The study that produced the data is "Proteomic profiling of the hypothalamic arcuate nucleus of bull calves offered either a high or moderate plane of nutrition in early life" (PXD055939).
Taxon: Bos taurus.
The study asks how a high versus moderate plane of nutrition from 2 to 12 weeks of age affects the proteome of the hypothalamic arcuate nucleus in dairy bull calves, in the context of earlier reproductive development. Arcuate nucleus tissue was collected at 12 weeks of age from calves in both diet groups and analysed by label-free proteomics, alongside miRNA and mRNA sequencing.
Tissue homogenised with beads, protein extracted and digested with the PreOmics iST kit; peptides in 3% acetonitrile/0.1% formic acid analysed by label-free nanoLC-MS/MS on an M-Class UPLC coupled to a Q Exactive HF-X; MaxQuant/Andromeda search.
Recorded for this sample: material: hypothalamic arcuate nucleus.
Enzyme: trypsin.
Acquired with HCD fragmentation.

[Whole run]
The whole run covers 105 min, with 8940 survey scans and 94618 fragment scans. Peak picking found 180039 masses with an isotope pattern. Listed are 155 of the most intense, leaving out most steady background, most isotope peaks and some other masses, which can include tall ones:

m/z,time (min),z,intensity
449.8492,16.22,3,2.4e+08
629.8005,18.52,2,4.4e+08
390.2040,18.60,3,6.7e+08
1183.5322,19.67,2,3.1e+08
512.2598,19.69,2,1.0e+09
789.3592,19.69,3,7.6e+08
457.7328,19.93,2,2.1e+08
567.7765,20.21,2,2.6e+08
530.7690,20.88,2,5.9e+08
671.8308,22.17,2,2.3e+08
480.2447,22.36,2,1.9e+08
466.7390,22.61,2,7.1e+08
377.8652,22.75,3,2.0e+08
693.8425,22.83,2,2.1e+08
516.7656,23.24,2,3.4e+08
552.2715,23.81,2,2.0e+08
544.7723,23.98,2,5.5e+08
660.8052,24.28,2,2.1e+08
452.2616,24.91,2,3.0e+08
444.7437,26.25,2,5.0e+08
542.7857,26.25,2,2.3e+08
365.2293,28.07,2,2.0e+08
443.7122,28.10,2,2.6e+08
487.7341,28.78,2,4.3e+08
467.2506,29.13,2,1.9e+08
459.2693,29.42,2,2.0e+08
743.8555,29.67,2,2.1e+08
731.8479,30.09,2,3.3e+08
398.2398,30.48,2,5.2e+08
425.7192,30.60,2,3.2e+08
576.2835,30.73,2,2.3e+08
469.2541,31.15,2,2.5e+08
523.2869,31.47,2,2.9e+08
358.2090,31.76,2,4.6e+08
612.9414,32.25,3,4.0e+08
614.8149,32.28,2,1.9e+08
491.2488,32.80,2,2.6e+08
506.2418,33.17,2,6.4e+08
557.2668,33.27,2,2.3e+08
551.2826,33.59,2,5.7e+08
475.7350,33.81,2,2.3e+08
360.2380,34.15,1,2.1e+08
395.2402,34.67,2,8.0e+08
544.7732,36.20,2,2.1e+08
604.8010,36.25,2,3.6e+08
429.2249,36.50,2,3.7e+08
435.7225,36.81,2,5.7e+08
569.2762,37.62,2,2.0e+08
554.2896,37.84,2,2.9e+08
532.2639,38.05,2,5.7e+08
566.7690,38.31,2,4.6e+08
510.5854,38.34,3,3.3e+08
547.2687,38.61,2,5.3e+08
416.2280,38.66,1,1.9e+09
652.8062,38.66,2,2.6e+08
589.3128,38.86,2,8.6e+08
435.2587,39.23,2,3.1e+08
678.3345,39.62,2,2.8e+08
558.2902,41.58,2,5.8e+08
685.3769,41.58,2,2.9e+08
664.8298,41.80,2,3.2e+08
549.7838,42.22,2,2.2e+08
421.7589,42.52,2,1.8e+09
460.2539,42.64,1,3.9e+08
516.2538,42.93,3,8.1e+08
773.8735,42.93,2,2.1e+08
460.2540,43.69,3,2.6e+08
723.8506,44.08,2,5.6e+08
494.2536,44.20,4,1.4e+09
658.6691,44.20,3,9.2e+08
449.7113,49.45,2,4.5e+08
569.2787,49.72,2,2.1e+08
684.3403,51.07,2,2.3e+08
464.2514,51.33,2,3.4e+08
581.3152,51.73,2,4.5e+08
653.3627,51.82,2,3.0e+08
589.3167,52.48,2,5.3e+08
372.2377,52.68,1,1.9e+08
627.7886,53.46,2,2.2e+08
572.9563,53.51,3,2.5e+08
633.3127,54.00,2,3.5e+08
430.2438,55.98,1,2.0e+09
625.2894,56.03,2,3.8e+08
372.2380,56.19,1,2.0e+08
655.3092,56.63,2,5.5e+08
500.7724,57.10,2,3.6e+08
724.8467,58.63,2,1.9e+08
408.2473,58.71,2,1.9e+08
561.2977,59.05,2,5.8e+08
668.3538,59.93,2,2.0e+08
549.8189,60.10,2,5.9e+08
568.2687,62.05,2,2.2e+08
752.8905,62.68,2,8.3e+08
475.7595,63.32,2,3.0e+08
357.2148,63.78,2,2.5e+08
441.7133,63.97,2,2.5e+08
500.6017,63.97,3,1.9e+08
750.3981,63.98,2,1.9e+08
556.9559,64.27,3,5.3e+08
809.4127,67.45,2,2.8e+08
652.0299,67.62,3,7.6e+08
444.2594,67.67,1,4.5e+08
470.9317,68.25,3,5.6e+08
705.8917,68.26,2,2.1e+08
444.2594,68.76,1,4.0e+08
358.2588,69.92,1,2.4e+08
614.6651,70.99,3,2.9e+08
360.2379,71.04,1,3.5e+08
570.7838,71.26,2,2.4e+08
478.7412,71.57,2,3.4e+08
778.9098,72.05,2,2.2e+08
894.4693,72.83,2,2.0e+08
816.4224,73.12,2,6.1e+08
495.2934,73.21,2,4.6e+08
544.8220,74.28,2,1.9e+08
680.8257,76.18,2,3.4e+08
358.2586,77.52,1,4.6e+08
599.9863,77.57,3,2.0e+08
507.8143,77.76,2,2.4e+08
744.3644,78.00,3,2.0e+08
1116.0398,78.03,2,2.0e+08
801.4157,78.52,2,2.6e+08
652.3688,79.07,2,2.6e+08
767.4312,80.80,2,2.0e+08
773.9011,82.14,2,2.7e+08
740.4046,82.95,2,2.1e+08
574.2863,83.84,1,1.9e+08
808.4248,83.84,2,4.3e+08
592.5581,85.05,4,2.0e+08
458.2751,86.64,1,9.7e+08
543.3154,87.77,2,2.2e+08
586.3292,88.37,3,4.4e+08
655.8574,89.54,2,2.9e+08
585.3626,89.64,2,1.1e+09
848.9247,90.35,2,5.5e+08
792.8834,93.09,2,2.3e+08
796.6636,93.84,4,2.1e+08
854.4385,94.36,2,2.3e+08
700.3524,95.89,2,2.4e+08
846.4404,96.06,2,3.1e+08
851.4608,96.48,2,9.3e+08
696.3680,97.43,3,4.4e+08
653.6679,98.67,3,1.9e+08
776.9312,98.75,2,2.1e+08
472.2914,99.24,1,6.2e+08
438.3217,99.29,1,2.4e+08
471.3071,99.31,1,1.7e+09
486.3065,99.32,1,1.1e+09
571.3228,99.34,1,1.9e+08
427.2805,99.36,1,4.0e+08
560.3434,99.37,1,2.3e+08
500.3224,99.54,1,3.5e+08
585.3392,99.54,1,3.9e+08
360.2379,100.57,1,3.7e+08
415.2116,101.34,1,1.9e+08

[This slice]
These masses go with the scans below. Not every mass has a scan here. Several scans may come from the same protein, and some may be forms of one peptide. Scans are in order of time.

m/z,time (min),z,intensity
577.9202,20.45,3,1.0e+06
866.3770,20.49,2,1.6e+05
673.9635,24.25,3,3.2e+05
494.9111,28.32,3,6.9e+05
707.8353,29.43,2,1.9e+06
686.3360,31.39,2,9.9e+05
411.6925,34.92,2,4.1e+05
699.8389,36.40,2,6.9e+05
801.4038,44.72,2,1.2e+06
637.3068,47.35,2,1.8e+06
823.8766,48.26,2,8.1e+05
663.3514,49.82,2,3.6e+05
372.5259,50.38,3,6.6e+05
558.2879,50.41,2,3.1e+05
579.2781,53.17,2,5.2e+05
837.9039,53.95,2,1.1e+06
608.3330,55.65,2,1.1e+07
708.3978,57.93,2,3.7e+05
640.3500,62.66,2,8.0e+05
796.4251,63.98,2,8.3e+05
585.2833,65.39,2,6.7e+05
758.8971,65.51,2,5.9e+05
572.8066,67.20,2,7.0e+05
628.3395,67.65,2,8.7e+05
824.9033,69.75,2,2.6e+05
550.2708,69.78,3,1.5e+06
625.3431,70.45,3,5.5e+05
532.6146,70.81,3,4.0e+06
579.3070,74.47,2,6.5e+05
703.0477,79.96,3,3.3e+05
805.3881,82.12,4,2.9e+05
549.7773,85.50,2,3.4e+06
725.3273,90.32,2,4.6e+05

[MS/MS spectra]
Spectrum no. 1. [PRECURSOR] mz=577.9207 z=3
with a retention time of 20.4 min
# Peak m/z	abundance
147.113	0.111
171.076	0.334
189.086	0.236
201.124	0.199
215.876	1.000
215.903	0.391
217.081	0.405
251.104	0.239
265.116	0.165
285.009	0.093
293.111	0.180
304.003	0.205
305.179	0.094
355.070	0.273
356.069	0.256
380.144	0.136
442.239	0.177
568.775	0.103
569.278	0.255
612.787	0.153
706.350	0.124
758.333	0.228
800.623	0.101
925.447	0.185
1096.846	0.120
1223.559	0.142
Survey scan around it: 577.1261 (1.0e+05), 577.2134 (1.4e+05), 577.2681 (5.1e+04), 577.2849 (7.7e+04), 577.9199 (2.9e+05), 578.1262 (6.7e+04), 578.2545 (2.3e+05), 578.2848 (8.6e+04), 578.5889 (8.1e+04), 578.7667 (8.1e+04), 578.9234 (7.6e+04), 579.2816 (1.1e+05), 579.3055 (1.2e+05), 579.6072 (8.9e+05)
Peptide matches: {"TDYESTGSNATYHGTK": "99%"}
Ions assigned: 217.08 [b2], 189.09 [a2], 758.33 [y14 2+], 442.24 [y4], 1223.56 [y12], 380.14 [b3], 706.35 [y6], 147.11 [y1], 305.18 [y3]

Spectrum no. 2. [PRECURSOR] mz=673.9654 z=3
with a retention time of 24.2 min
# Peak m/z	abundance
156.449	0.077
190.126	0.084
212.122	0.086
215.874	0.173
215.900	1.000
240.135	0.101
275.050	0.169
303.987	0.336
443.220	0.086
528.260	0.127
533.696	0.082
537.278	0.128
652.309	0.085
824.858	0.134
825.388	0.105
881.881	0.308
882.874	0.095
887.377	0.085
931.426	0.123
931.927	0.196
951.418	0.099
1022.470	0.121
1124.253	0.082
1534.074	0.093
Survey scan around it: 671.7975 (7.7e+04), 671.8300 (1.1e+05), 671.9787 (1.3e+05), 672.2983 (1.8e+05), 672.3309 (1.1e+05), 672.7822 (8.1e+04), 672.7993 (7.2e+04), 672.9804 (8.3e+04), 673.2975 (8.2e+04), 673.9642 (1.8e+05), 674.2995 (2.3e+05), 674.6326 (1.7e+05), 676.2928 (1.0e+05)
Peptide matches: {"ASVDGESSHQAGGGQDGAFSR": "90%"}
Ions assigned: 881.88 [y18 2+], 537.28 [y5], 1022.47 [y11], 240.14 [b3-H2O], 951.42 [y10], 652.31 [y6]

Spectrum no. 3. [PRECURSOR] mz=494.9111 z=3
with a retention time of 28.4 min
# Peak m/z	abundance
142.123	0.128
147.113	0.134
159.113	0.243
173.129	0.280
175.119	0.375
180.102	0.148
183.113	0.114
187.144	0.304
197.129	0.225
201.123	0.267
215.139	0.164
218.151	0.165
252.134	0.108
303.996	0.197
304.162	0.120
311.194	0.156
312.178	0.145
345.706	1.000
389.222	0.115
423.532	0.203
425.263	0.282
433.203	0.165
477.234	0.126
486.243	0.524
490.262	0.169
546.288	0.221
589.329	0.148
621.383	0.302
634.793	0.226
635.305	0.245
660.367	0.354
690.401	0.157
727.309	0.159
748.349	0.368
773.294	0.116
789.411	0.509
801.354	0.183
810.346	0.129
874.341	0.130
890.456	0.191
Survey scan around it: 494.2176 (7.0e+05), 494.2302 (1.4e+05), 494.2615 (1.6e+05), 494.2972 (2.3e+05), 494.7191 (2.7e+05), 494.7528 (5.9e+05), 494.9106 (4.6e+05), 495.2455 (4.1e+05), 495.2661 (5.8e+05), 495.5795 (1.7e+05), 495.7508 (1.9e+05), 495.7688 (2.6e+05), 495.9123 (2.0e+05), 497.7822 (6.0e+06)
Peptide matches: {"LTPAEEESNSLHR": "90%"}
Ions assigned: 175.12 [y1], 187.14 [a2], 425.26 [y3], 634.79 [y11 2+], 197.13 [b2-H2O], 423.53 [y11 3+], 215.14 [b2], 312.18 [y2]
Likely also present: VTEAVDVTR (2+), giving 201.12 [b2], 490.26 [y4], 589.33 [y5], 660.37 [y6], 789.41 [y7], 890.46 [y8]

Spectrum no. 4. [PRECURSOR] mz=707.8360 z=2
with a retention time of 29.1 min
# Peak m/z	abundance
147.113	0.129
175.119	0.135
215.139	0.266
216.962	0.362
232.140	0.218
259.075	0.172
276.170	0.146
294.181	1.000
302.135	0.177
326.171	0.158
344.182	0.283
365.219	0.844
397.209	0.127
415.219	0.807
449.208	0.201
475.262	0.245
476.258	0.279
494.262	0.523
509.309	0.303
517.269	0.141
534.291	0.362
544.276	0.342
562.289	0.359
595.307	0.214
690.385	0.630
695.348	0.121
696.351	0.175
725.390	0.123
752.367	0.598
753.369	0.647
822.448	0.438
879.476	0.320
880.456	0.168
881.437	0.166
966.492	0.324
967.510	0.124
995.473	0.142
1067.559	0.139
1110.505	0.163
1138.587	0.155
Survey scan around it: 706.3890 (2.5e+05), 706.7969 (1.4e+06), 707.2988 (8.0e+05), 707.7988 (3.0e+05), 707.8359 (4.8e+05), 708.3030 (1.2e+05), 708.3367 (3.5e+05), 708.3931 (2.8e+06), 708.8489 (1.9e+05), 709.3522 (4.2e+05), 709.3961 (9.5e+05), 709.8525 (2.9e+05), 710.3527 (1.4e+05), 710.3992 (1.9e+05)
Peptide matches: {"EM(+15.99)ATSGPPPEGGLR": "90%"}
Ions assigned: 822.45 [y8], 966.49 [y10], 879.48 [y9], 259.08 [b2-H2O], 1138.59 [y12], 1067.56 [y11], 175.12 [y1], 725.39 [y7]

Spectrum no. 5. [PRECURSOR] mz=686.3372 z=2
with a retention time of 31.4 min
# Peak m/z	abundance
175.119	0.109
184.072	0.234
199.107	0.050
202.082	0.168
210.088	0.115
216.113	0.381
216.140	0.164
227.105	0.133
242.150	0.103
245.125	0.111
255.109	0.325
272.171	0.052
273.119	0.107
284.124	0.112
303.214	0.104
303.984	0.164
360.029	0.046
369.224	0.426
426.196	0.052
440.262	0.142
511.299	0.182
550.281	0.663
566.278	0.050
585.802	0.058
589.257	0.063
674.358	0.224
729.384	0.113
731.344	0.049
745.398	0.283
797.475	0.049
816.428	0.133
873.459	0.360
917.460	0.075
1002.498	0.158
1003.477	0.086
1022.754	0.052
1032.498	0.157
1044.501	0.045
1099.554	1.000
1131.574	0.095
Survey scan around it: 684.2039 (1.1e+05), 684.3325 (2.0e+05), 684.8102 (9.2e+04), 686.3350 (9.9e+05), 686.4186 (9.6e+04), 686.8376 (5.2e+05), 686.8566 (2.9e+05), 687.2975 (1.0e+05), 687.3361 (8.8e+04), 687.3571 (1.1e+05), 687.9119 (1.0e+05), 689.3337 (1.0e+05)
Peptide matches: {"GGSAPEGAAYAAPPR": "99%"}
Ions assigned: 1099.55 [y11], 550.28 [y11 2+], 369.22 [y3], 873.46 [y9], 255.11 [b4-H2O], 745.40 [y7], 184.07 [b3-H2O], 674.36 [y6], 511.30 [y5], 202.08 [b3], 1002.50 [y10], 440.26 [y4], 227.11 [PE internal], 816.43 [y8], 284.12 [PEG internal], 245.13 [a4], 175.12 [y1], 273.12 [b4], 585.80 [y12 2+], 426.20 [PEGAA internal], 272.17 [y2], 199.11 [PE-CO internal]

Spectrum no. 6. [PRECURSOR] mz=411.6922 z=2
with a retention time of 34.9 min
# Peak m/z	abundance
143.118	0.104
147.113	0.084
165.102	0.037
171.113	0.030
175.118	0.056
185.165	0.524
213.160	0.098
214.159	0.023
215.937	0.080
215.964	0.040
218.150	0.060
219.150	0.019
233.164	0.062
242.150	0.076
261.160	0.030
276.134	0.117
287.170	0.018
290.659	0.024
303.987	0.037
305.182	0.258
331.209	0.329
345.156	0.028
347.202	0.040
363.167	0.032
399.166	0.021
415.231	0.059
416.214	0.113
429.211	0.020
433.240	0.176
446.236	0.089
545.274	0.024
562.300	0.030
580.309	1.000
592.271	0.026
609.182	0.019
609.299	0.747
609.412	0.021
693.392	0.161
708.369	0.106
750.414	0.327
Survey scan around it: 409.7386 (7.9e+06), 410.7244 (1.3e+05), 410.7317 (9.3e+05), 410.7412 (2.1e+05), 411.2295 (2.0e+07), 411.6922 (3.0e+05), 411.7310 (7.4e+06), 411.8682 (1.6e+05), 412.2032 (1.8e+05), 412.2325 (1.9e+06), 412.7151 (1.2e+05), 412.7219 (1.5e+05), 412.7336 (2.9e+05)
Peptide matches: unidentified

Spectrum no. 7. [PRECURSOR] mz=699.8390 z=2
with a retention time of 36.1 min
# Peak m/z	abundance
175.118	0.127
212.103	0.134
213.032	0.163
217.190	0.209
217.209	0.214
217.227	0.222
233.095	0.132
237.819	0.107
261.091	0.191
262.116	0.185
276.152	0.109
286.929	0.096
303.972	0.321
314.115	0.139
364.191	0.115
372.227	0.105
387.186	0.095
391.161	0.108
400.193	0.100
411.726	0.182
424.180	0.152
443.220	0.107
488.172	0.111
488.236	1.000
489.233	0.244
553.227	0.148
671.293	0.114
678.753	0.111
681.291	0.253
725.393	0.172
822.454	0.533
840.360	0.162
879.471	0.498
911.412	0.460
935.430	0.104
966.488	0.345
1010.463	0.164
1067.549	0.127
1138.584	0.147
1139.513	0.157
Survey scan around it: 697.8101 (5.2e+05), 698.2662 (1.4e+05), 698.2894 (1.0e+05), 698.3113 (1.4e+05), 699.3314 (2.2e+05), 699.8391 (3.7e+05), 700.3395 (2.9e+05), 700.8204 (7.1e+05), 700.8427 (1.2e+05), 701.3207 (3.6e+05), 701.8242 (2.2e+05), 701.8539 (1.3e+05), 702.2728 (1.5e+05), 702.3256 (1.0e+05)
Relative to scan 4, the neutral mass is about 15.99 Da lighter. Shared peaks include scan 4's y1, y7, y8, y9, y10, y11 and y12.
Peptide matches: {"EMATSGPPPEGGLR": "99%"}
Ions assigned: 822.45 [y8], 879.47 [y9], 966.49 [y10], 261.09 [b2], 411.73 [y8 2+], 725.39 [y7], 1138.58 [y12], 314.12 [b3-H2O], 233.10 [a2], 1067.55 [y11], 175.12 [y1]
Likely also present: FNEVAAQYSEDK (2+), giving 391.16 [b3], 911.41 [y8], 1010.46 [b9], 1139.51 [y10]

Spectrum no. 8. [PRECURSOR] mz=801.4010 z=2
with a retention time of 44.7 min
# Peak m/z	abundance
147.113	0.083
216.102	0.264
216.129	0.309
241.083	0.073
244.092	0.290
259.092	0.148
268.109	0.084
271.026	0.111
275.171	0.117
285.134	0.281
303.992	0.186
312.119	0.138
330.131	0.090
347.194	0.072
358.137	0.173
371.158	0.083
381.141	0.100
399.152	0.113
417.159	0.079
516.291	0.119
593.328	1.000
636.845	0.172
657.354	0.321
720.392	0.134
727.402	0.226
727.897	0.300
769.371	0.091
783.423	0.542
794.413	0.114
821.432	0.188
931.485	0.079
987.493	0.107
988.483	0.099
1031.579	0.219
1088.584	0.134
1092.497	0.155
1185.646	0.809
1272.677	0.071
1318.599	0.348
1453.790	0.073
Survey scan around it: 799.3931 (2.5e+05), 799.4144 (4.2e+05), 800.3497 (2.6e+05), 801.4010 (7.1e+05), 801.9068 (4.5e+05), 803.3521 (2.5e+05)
Peptide matches: {"EEASPGPLTSSTGIAGK": "99%"}
Ions assigned: 593.33 [y13 2+], 1185.65 [y13], 1031.58 [y11], 821.43 [y9], 636.85 [y14 2+], 259.09 [b2], 312.12 [b3-H2O], 720.39 [y8], 1088.58 [y12], 516.29 [y11 2+], 275.17 [y3], 399.15 [b4-H2O], 330.13 [b3], 147.11 [y1], 417.16 [b4], 241.08 [b2-H2O], 1272.68 [y14]

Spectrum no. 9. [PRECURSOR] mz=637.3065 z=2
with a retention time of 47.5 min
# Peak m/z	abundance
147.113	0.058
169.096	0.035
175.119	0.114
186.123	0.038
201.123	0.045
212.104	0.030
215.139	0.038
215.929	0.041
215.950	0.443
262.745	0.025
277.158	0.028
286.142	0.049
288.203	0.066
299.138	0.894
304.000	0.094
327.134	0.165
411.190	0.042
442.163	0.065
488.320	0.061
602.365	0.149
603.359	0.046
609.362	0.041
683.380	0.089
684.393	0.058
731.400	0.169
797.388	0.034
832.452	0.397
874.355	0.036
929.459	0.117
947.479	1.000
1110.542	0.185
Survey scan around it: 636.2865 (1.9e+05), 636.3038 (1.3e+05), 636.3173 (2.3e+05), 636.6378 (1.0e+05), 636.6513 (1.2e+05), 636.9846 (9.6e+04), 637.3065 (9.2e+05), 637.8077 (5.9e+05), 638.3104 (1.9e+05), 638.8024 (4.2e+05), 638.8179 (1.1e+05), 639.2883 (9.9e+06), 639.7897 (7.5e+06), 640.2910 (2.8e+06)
Peptide matches: {"YYDTENSIIR": "99%"}
Ions assigned: 947.48 [y8], 299.14 [a2], 832.45 [y7], 1110.54 [y9], 731.40 [y6], 327.13 [b2], 602.37 [y5], 175.12 [y1], 288.20 [y2], 442.16 [b3], 488.32 [y4], 201.12 [SI internal]

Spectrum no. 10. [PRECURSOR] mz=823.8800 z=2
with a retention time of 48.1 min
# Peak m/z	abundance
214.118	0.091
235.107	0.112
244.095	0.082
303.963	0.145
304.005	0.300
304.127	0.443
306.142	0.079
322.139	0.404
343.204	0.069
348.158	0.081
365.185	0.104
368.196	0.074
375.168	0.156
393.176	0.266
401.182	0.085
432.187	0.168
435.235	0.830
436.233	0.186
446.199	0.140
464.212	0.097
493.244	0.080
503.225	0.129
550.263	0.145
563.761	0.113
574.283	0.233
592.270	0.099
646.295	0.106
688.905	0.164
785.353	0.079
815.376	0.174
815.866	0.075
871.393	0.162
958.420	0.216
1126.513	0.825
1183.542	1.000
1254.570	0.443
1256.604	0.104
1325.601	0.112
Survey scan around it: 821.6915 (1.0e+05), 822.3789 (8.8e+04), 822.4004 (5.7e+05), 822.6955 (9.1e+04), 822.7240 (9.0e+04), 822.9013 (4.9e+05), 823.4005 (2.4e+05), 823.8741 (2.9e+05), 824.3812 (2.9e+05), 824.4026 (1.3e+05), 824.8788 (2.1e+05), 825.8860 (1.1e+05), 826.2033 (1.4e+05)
Peptide matches: {"ASYAAGPASSYADPYR": "99%"}
Ions assigned: 1183.54 [y11], 435.24 [y3], 1126.51 [y10], 304.13 [b3-H2O], 1254.57 [y12], 322.14 [b3], 393.18 [b4], 958.42 [y8], 871.39 [y7], 375.17 [b4-H2O], 550.26 [y4], 446.20 [b5-H2O], 503.23 [b6-H2O], 563.76 [y10 2+], 235.11 [YA internal], 1325.60 [y13], 592.27 [y11 2+], 464.21 [b5], 306.14 [YAA internal]

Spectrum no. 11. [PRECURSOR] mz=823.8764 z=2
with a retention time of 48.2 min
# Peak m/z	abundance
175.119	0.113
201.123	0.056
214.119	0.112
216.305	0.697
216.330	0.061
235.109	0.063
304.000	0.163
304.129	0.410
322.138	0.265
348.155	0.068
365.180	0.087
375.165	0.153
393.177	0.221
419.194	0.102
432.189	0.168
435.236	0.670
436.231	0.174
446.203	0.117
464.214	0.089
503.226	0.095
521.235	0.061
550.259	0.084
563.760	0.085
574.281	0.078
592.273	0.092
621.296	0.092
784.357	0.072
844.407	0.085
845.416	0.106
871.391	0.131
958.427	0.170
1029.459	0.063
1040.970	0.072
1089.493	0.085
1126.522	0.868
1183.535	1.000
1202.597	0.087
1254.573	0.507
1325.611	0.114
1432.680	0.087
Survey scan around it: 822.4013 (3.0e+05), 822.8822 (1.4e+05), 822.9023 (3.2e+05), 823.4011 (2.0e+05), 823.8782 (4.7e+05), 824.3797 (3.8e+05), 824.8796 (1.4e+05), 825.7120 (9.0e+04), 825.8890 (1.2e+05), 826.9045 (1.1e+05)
Same precursor as scan 10 and at about the same time. The peaks in common include scan 10's y7, y8, y10, y10 2+, y11, y11 2+, y12 and y13.
Peptide matches: {"ASYAAGPASSYADPYR": "98%"}
Ions assigned: 1183.54 [y11], 1126.52 [y10], 435.24 [y3], 1254.57 [y12], 304.13 [b3-H2O], 322.14 [b3], 393.18 [b4], 958.43 [y8], 375.17 [b4-H2O], 871.39 [y7], 446.20 [b5-H2O], 1325.61 [y13], 175.12 [y1], 503.23 [b6-H2O], 592.27 [y11 2+], 621.30 [y5], 464.21 [b5], 365.18 [a4], 563.76 [y10 2+], 550.26 [y4], 784.36 [y6], 235.11 [YA internal], 1029.46 [y9], 521.24 [b6]

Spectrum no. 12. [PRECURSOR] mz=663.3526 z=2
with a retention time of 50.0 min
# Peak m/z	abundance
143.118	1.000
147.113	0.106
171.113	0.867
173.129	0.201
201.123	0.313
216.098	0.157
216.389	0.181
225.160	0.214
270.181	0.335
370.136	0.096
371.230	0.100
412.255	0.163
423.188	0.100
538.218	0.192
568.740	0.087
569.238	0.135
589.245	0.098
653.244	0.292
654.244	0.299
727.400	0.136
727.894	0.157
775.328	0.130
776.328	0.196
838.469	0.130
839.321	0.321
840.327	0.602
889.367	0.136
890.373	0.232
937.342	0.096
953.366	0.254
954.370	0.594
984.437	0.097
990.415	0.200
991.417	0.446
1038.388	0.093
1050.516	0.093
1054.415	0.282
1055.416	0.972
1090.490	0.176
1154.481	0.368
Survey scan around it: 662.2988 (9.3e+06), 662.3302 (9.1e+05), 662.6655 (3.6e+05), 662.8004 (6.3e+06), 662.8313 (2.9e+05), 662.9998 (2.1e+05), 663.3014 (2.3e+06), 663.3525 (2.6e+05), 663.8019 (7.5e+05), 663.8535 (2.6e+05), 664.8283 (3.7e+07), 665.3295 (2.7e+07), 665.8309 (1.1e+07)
Peptide matches: {"TADSISPLEPPAK": "90%"}
Ions assigned: 201.12 [y2-NH3], 412.26 [y4], 838.47 [y8], 147.11 [y1]

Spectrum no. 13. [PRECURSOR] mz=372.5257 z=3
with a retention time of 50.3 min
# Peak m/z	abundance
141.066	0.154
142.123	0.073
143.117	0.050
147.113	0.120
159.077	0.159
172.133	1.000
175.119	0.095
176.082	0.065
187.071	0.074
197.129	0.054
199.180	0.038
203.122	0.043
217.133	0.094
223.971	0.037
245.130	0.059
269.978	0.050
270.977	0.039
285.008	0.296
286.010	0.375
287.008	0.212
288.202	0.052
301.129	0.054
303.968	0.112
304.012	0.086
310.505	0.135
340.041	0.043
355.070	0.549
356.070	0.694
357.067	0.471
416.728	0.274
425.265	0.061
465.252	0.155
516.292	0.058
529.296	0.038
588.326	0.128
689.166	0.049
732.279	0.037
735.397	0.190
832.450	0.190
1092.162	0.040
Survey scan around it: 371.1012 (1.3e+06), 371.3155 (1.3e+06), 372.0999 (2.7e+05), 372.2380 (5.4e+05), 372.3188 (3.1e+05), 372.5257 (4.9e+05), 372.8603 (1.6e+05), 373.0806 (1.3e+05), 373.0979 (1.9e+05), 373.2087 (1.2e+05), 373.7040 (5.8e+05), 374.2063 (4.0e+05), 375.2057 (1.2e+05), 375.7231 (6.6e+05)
Peptide matches: {"GEPPFYHLR": "99%"}
Ions assigned: 416.73 [y6 2+], 735.40 [y5], 832.45 [y6], 159.08 [a2], 465.25 [y7 2+], 310.51 [y7 3+], 588.33 [y4], 175.12 [y1], 187.07 [b2], 425.27 [y3], 288.20 [y2]

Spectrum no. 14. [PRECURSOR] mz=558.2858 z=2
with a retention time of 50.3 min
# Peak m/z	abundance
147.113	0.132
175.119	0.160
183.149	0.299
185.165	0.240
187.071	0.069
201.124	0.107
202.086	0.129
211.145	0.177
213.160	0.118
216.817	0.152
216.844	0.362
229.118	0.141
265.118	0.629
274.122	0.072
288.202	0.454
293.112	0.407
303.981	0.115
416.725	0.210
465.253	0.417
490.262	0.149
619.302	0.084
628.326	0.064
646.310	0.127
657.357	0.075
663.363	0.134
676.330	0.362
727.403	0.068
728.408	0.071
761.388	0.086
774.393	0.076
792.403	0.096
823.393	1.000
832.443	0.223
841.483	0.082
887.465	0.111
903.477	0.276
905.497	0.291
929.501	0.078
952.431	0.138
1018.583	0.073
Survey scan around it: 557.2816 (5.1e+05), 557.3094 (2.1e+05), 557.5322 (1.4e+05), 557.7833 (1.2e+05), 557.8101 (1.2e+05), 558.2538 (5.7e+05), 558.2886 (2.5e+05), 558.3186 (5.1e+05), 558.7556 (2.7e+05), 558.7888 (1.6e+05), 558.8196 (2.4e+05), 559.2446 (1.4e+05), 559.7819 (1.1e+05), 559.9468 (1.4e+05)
Same neutral mass as scan 13, at another charge and at about the same time. Shared peaks include scan 13's b2, y1, y2, y6, y6 2+ and y7 2+.
Peptide matches: {"GEPPFYHLR": "98%"}
Ions assigned: 288.20 [y2], 465.25 [y7 2+], 832.44 [y6], 416.73 [y6 2+], 175.12 [y1], 929.50 [y7], 187.07 [b2]

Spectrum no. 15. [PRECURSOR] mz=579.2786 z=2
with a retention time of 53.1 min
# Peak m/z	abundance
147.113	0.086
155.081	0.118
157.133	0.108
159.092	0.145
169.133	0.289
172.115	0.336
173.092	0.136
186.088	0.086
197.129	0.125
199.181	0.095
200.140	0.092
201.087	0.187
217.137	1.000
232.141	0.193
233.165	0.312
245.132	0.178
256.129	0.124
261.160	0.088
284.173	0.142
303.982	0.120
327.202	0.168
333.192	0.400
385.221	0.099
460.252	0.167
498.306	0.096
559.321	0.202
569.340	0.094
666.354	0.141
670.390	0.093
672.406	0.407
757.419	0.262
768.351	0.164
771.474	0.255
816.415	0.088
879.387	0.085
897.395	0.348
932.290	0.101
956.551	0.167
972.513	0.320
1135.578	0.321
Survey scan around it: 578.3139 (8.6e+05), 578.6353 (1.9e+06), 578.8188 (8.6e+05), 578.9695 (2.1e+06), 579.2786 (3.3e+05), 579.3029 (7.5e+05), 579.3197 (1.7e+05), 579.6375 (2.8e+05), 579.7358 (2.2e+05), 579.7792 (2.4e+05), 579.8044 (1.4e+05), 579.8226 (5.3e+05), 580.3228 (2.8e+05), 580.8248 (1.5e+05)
Peptide matches: {"FLESVDEYR": "90%"}
Ions assigned: 897.40 [y7], 233.17 [a2], 768.35 [y6], 261.16 [b2], 879.39 [y7-H2O]

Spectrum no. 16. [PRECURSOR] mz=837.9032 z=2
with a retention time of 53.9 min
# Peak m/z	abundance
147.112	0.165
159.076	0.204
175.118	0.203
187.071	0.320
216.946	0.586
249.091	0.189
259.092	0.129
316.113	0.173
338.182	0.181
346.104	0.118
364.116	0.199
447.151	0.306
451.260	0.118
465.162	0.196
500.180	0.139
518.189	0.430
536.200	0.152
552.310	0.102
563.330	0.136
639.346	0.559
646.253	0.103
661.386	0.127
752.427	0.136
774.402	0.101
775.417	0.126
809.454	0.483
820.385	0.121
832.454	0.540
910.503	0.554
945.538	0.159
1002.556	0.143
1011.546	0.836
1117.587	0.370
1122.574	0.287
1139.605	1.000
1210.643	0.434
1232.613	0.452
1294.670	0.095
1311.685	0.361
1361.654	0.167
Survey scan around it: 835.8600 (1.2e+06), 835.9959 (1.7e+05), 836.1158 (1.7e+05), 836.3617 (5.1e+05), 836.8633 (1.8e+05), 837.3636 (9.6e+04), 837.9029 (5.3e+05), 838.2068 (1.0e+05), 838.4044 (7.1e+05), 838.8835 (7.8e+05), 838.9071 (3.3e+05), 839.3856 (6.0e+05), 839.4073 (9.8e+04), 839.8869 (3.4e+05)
Peptide matches: {"DTM(+15.99)TAQTTGISTLYR": "99%"}
Ions assigned: 1139.61 [y10], 1011.55 [y9], 639.35 [y5], 910.50 [y8], 809.45 [y7], 1210.64 [y11], 518.19 [b5-H2O], 1311.69 [y12], 447.15 [b4-H2O], 1122.57 [y10-NH3], 159.08 [TG internal], 175.12 [y1], 364.12 [b3], 465.16 [b4], 249.09 [TM(+15.99) internal], 338.18 [y2], 536.20 [b5], 752.43 [y6], 451.26 [y3], 346.10 [b3-H2O], 646.25 [b6-H2O], 552.31 [y4], 1294.67 [y12-NH3]
Likely also present: DAEEDDGLGNSSNLLK (2+), giving 147.11 [y1], 187.07 [b2], 316.11 [b3], 661.39 [y6], 832.45 [y8], 945.54 [y9], 1002.56 [y10], 1117.59 [y11], 1232.61 [y12], 1361.65 [y13]

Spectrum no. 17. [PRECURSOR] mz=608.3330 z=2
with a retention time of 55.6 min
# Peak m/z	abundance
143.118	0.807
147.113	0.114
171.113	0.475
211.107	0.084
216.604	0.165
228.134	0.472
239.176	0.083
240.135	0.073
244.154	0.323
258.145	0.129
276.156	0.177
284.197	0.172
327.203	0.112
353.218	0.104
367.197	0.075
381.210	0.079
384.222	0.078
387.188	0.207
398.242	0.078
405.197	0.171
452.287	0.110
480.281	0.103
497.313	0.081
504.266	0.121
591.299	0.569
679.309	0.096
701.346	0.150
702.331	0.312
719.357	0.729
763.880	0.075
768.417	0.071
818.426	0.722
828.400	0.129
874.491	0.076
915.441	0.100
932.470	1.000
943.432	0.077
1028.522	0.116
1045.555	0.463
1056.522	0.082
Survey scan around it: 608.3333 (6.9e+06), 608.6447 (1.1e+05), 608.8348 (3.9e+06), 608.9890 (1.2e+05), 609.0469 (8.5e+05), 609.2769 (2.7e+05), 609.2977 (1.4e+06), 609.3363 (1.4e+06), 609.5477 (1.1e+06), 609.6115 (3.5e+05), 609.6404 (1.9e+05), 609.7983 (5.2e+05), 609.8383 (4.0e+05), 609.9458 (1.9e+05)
Peptide matches: {"GILNVQSVEEK": "99%"}
Ions assigned: 932.47 [y8], 143.12 [a2], 719.36 [y6], 818.43 [y7], 591.30 [y5], 171.11 [b2], 228.13 [LN internal], 1045.56 [y9], 702.33 [y6-NH3], 387.19 [y3-H2O], 276.16 [y2], 284.20 [b3], 405.20 [y3], 701.35 [y6-H2O], 258.15 [y2-H2O], 504.27 [y4], 1028.52 [y9-NH3], 147.11 [y1], 327.20 [LNV internal], 480.28 [b5-NH3], 915.44 [y8-NH3], 497.31 [b5], 381.21 [b4-NH3], 398.24 [b4]

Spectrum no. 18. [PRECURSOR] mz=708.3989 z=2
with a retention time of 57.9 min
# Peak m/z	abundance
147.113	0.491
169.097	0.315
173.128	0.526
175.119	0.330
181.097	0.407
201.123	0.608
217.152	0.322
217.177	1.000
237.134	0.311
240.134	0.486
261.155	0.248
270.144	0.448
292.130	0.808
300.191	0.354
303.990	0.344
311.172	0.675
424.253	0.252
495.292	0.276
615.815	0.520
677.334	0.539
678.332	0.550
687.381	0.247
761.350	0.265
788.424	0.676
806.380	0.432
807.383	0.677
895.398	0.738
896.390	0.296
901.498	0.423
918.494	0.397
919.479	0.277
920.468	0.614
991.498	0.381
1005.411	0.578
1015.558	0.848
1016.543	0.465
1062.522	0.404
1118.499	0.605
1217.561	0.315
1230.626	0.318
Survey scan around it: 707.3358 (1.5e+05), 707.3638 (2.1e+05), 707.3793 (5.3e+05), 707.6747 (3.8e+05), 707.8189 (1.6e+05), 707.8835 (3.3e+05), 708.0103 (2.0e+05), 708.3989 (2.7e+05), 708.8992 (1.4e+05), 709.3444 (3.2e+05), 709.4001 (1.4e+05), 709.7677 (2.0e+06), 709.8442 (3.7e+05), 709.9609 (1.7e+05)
Peptide matches: {"LSSLNLTNQALNK": "99%"}
Ions assigned: 1015.56 [y9], 788.42 [y7], 201.12 [b2], 173.13 [a2], 147.11 [y1], 270.14 [b3-H2O], 901.50 [y8], 261.16 [y2], 687.38 [y6]
Likely also present: ALPAAAIEGPAYNR (2+), giving 175.12 [y1], 424.25 [b5], 495.29 [b6], 677.33 [y6], 806.38 [y7]

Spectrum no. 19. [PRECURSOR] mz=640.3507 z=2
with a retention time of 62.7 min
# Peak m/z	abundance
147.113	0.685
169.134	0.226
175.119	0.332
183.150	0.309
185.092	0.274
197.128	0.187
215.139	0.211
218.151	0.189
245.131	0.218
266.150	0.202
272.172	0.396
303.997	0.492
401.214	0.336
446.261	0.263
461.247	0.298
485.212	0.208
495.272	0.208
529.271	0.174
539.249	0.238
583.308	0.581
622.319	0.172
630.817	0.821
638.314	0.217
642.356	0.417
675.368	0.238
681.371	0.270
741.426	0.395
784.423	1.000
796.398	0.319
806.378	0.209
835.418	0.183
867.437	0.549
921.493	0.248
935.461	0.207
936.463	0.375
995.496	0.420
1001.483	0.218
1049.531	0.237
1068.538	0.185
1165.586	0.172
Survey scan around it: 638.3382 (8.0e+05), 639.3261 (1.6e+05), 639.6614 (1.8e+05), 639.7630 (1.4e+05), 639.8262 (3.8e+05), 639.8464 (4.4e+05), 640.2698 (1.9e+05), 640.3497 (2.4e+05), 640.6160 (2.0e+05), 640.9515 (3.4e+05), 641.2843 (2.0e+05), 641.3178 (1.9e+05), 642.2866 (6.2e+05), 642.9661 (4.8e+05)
Peptide matches: {"IPFHPYYTIK at M+1": "99%"}
Ions assigned: 784.42 [y6], 147.11 [y1], 583.31 [y9 2+], 183.15 [a2], 461.25 [y7 2+], 921.49 [y7], 1001.48 [b8-H2O], 495.27 [b4], 1068.54 [y8], 1165.59 [y9]

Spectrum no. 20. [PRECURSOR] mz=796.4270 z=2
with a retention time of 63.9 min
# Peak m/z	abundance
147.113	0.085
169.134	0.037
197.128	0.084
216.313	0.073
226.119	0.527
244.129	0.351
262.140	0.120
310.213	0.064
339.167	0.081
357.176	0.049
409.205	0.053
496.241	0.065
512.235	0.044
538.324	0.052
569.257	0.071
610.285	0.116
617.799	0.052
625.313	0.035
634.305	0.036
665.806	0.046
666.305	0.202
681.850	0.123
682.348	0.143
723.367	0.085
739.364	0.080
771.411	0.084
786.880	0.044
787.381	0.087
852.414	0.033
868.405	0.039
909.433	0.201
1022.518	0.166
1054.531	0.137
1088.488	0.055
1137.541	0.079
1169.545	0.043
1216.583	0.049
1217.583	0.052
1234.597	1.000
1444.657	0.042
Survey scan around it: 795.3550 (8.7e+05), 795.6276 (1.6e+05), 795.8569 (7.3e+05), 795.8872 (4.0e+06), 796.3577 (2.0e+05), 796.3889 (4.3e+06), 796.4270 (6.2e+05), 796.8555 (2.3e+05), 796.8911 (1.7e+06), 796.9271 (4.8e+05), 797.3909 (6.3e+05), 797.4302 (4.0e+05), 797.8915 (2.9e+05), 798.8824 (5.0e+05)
Peptide matches: {"PVILDPADPTGNVAGR": "70%"}
Ions assigned: 1054.53 [y11], 197.13 [b2], 771.41 [y8], 310.21 [b3], 538.32 [b5], 1169.55 [y12], 169.13 [a2]

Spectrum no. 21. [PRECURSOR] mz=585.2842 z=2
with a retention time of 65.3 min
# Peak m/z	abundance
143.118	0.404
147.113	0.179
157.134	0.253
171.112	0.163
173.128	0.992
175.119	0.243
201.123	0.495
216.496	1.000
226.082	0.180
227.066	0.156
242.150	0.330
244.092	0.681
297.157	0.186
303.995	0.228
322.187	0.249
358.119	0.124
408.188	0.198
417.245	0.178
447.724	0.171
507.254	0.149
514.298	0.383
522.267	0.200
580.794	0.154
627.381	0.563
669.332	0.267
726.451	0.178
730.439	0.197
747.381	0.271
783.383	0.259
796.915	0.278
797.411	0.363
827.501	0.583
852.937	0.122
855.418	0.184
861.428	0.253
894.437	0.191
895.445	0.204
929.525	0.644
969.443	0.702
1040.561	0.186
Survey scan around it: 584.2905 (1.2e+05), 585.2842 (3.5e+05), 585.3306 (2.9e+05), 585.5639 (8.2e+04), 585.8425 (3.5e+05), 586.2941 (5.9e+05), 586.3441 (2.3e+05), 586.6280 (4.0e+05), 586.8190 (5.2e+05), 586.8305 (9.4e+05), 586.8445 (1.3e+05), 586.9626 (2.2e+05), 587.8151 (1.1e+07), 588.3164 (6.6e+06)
Peptide matches: {"SLGENFAEFR": "99%"}
Ions assigned: 173.13 [a2], 969.44 [y8], 201.12 [b2], 669.33 [y5], 783.38 [y6], 322.19 [y2], 175.12 [y1], 522.27 [y4]
Likely also present: ENVTVLPLER (2+), giving 244.09 [b2], 417.25 [y3], 514.30 [y4], 627.38 [y5], 726.45 [y6], 827.50 [y7]

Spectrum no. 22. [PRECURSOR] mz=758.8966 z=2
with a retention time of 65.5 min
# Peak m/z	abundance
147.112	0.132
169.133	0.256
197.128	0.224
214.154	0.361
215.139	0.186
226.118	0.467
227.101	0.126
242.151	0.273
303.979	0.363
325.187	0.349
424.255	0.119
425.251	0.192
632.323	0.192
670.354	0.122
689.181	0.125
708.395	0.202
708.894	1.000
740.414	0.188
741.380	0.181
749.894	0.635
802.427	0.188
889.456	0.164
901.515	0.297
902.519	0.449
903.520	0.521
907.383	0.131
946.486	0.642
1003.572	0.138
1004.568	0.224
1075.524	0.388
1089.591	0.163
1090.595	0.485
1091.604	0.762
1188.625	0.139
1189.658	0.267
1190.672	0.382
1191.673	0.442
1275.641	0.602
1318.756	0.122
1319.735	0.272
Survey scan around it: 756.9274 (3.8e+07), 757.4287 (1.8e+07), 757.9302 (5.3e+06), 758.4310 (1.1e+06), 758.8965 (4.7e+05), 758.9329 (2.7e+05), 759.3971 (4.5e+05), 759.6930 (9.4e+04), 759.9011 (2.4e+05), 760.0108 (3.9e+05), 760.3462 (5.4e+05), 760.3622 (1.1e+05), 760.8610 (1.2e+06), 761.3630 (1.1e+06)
Peptide matches: {"QLSLEGSGLGGEELK": "99%"}
Ions assigned: 946.49 [y10], 749.89 [parent-H2O 2+], 1275.64 [y13], 1075.52 [y11], 214.15 [a2], 242.15 [b2], 632.32 [y6], 802.43 [y8], 889.46 [y9], 147.11 [y1], 424.26 [b4-H2O]

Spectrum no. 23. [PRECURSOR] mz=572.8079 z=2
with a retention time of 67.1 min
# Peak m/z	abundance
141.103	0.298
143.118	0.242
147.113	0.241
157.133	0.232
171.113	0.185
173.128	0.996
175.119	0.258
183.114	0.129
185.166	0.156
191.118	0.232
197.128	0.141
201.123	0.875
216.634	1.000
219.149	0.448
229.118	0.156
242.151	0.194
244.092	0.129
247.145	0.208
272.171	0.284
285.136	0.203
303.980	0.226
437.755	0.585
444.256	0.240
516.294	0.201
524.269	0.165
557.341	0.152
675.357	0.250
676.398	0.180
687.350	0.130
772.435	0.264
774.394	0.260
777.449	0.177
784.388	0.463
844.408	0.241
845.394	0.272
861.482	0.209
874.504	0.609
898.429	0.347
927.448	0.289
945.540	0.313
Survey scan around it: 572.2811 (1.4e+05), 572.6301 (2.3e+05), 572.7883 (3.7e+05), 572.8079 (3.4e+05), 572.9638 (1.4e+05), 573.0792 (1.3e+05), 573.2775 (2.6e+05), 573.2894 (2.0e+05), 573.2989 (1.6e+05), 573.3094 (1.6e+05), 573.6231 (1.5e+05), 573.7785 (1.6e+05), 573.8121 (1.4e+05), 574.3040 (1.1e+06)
Peptide matches: unknown

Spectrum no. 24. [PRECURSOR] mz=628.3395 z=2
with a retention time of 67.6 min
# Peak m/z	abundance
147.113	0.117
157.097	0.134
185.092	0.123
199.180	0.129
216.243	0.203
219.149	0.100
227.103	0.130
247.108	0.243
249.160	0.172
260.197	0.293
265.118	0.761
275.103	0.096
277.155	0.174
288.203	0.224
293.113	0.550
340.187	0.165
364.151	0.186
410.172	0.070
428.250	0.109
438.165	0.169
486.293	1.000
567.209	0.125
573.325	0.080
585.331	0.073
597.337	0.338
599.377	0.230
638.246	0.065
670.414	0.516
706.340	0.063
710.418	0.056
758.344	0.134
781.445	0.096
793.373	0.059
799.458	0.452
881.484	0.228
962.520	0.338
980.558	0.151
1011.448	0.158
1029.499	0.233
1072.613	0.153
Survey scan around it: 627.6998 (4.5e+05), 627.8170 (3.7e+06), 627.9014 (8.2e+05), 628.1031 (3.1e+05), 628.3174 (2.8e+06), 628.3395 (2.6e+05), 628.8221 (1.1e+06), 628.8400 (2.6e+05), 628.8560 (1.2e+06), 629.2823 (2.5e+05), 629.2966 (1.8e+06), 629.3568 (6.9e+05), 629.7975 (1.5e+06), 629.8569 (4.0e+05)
Peptide matches: {"LISAIYADYAR": "60%"}
Ions assigned: 1029.50 [y9], 758.34 [y6], 199.18 [a2]
Likely also present: EYYEALPELK (2+), giving 147.11 [y1], 260.20 [y2], 293.11 [b2], 486.29 [y4], 599.38 [y5], 670.41 [y6], 799.46 [y7], 962.52 [y8]

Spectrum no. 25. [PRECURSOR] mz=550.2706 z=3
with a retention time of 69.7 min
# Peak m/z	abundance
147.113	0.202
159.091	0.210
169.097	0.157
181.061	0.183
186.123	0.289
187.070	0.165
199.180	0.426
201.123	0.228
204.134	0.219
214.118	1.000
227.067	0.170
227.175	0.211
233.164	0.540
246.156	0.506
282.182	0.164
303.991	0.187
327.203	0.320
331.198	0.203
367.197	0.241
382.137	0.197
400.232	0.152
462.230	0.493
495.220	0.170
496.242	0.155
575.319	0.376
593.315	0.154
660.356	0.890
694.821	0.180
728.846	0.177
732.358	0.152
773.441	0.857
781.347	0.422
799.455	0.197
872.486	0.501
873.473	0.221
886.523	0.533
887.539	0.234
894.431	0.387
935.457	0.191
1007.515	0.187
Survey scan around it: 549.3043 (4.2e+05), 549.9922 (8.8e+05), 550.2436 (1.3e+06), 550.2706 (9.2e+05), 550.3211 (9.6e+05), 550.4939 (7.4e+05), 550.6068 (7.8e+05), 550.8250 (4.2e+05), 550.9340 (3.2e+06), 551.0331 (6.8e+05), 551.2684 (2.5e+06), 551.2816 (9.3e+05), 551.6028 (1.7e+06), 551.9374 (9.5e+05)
Peptide matches: {"FIEDHLLSNEEFR": "90%"}
Ions assigned: 233.16 [a2], 781.35 [y6], 894.43 [y7], 1007.52 [y8], 694.82 [y11 2+], 728.85 [b12-H2O 2+]
Likely also present: VNILGEVVEK (2+), giving 147.11 [y1], 214.12 [b2], 327.20 [b3], 660.36 [y6], 773.44 [y7], 886.52 [y8]

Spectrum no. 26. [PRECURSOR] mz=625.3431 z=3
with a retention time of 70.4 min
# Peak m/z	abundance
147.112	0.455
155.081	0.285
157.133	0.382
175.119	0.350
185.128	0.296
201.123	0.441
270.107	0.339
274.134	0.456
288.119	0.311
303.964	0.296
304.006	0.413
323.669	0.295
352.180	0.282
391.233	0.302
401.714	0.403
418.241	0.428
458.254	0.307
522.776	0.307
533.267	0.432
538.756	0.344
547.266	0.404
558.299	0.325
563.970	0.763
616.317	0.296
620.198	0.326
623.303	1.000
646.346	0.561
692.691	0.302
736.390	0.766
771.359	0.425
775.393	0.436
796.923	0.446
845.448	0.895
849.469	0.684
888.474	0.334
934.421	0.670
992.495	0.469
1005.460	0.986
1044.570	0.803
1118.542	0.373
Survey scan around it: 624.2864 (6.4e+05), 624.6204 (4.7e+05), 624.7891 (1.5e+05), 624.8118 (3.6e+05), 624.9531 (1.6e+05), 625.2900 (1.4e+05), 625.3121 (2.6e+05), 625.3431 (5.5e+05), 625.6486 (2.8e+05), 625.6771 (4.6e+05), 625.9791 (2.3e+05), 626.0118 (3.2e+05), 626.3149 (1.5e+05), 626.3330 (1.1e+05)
Peptide matches: {"LAPGSPAHVGVLELDGVSR": "99%"}
Ions assigned: 845.45 [y17 2+], 1044.57 [y10], 563.97 [y17 3+], 646.35 [y6], 796.92 [y16 2+], 775.39 [y7], 533.27 [y5], 418.24 [y4], 547.27 [PGSPAH internal], 157.13 [a2], 175.12 [y1], 888.47 [y8], 185.13 [b2]

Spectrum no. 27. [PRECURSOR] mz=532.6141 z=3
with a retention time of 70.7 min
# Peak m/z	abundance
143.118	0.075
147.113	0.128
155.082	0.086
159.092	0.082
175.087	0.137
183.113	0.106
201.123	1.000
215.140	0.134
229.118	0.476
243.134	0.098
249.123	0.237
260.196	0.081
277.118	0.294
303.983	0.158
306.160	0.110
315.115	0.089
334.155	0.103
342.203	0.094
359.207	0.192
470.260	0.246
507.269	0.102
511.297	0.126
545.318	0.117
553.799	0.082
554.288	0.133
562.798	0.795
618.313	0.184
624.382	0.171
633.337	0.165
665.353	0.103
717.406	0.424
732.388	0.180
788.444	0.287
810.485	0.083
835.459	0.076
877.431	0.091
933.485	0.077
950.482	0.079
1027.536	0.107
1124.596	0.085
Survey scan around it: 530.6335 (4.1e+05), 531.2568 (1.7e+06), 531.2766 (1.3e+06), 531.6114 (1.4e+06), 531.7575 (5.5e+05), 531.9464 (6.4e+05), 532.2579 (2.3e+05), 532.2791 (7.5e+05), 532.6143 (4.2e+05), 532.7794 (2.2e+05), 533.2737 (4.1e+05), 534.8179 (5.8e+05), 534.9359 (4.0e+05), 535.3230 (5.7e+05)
Peptide matches: no reliable match

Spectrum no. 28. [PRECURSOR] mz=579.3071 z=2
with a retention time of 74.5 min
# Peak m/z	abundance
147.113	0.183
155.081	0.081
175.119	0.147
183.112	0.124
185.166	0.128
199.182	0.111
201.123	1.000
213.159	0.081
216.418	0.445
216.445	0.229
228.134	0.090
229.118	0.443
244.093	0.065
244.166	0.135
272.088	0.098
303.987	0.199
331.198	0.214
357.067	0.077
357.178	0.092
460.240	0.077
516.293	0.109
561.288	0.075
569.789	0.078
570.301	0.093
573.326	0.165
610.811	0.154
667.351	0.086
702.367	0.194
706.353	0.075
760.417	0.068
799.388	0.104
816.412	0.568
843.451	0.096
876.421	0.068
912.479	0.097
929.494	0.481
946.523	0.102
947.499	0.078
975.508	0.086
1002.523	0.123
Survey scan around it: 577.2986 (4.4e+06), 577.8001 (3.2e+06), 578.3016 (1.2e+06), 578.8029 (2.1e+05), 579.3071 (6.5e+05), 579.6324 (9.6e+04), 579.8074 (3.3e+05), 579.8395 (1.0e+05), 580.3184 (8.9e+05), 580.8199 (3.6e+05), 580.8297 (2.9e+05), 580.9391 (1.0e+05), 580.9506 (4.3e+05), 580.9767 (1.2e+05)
Peptide matches: {"DLLNELESPK": "99%"}
Ions assigned: 201.12 [a2], 816.41 [y7], 929.49 [y8], 229.12 [b2], 331.20 [y3], 702.37 [y6], 147.11 [y1], 573.33 [y5], 244.17 [y2], 799.39 [y7-NH3], 570.30 [parent-H2O 2+], 357.18 [LNE internal], 228.13 [LN internal], 460.24 [y4], 244.09 [NE internal]

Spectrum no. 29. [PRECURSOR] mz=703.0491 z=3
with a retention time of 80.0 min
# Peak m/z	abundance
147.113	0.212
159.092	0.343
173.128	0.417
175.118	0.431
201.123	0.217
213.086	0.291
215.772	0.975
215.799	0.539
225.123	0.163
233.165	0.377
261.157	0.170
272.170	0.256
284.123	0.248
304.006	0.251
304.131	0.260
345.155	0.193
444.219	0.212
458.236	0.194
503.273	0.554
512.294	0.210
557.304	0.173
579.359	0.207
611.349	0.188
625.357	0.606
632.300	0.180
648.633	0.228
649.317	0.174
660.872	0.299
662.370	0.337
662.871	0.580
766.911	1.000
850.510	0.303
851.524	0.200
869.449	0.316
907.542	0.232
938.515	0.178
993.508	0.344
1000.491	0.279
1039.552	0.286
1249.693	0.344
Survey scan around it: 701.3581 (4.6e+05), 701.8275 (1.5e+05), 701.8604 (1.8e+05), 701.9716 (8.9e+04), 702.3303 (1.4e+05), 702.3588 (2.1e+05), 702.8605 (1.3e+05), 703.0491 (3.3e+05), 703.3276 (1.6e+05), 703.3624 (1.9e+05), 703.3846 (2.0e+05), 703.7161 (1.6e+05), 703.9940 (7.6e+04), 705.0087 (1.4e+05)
Peptide matches: {"IFNTVPDAPLTNAQLHLSR": "90%"}
Ions assigned: 766.91 [y14 2+], 625.36 [y11 2+], 175.12 [y1], 233.17 [a2], 1249.69 [y11], 660.87 [y12 2+], 1039.55 [y9], 284.12 [PDA internal], 512.29 [y4], 458.24 [b4-H2O], 938.52 [y8], 557.30 [b5-H2O], 261.16 [b2]

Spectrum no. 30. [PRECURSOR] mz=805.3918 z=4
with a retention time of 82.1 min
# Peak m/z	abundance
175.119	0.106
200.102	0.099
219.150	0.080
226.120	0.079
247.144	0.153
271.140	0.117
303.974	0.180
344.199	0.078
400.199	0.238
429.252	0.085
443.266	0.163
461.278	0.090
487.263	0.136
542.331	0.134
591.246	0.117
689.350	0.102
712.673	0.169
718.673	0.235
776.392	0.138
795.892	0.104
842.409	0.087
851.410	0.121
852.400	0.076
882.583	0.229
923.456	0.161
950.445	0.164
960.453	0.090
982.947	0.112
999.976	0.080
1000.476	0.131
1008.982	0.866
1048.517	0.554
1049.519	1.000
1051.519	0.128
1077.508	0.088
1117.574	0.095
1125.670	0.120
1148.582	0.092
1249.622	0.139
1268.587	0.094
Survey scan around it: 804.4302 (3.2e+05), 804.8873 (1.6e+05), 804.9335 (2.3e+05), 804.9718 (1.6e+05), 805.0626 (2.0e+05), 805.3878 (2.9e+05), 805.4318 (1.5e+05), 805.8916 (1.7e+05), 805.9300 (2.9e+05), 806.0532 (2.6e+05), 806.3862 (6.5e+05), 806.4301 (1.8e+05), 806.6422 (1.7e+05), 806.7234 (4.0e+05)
Peptide matches: {"TVPISDAAQLPHDYC(+57.02)TTPGGTLFSTTPGGTR": "60%"}
Ions assigned: 923.46 [y9], 776.39 [y8], 487.26 [y5], 175.12 [y1], 689.35 [y7]

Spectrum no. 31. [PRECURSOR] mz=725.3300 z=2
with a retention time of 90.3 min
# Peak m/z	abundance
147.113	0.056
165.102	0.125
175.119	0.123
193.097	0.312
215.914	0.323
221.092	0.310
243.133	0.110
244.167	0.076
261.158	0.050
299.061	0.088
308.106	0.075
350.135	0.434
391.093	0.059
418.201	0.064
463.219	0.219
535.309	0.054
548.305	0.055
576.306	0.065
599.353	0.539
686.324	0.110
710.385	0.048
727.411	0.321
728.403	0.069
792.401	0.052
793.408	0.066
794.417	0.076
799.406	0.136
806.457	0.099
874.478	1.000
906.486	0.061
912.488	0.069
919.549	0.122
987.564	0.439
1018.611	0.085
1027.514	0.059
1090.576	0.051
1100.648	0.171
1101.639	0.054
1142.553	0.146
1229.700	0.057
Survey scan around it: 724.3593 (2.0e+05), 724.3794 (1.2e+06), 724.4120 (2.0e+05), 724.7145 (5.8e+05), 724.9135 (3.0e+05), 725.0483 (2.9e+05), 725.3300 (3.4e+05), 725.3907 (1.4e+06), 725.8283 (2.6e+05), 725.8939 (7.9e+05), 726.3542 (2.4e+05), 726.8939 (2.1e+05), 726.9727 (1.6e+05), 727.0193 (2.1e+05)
Peptide matches: {"FC(+57.02)DDILNSYFR": "90%"}
Ions assigned: 1142.55 [y9], 799.41 [y6], 175.12 [y1], 686.32 [y5], 308.11 [b2], 912.49 [y7], 1027.51 [y8]
Likely also present: GYELLFQPEVVR (2+), giving 221.09 [b2], 350.14 [b3], 463.22 [b4], 576.31 [b5], 599.35 [y5], 727.41 [y6], 874.48 [y7], 987.56 [y8], 1100.65 [y9]

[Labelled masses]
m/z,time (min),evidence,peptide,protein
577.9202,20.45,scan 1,TDYESTGSNATYHGTK,CTNND2
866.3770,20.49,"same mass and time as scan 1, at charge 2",TDYESTGSNATYHGTK,CTNND2
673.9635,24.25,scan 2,ASVDGESSHQAGGGQDGAFSR,SH3PXD2B
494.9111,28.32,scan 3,LTPAEEESNSLHR,MTX3
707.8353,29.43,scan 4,EM(+15.99)ATSGPPPEGGLR,SVIP
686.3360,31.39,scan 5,GGSAPEGAAYAAPPR,CTNND2
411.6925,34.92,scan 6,unknown,-
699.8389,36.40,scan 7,EMATSGPPPEGGLR,SVIP
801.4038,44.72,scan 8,EEASPGPLTSSTGIAGK,SYNRG
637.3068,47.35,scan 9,YYDTENSIIR,OAS1X
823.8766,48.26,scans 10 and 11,ASYAAGPASSYADPYR,CTNND2
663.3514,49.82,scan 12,TADSISPLEPPAK,SYNRG
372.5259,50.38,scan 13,GEPPFYHLR,MTX3
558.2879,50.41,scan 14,GEPPFYHLR,MTX3
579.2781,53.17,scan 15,FLESVDEYR,MRPL49
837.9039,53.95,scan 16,DTM(+15.99)TAQTTGISTLYR,CTNND2
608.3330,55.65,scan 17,GILNVQSVEEK,SVIP
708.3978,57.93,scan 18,LSSLNLTNQALNK,C2CD5
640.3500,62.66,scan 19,IPFHPYYTIK at M+1,MT-CYB
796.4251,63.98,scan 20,PVILDPADPTGNVAGR (uncertain),"OAS1X, if the peptide is right"
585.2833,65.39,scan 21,SLGENFAEFR,SYNRG
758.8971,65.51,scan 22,QLSLEGSGLGGEELK,SYNRG
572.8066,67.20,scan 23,unknown,-
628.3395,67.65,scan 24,LISAIYADYAR (uncertain),"WDR11, if the peptide is right"
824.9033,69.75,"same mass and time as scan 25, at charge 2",FIEDHLLSNEEFR,OAS1X
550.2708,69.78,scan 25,FIEDHLLSNEEFR,OAS1X
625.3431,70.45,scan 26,LAPGSPAHVGVLELDGVSR,SH3PXD2B
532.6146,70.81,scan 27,unknown,-
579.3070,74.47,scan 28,DLLNELESPK,WDR11
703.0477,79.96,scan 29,IFNTVPDAPLTNAQLHLSR,ARHGAP26
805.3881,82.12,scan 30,TVPISDAAQLPHDYC(+57.02)TTPGGTLFSTTPGGTR (uncertain),"EIF4EBP2, if the peptide is right"
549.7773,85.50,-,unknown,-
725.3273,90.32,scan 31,FC(+57.02)DDILNSYFR,MTX3

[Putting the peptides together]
- Scans 1, 5, 10, 11 and 16: 4 peptides of Catenin delta 2 (CTNND2, A0A3Q1M8I2). These scans cover residues 283-297, 490-505, 1114-1129 and 1137-1151 of its 1251 residues.
- Scans 2 and 26: 2 peptides of SH3 and PX domain-containing protein 2B (SH3PXD2B, A0A3Q1LVH9). These scans cover residues 287-305 and 675-695 of its 928 residues.
- Scans 3, 13, 14 and 31: 3 peptides of Metaxin (MTX3, A0AAA9RVH2). These scans cover residues 155-163, 232-242 and 297-309 of its 312 residues.
- Scans 4, 7 and 17: 2 peptides of Small VCP/p97-interacting protein (SVIP, A0A3Q1NDL5). These scans cover residues 40-50 and 60-73 of its 77 residues.
- Scans 8, 12, 21 and 22: 4 peptides of Synergin gamma (SYNRG, F1MI41). These scans cover residues 623-632, 645-657, 788-804 and 821-835 of its 1385 residues.
- Scans 9 and 25: 2 peptides of 2'-5' oligoadenylate synthase (OAS1X, F1N009). These scans cover residues 15-27 and 274-283 of its 383 residues. Scan 20 may belong here too.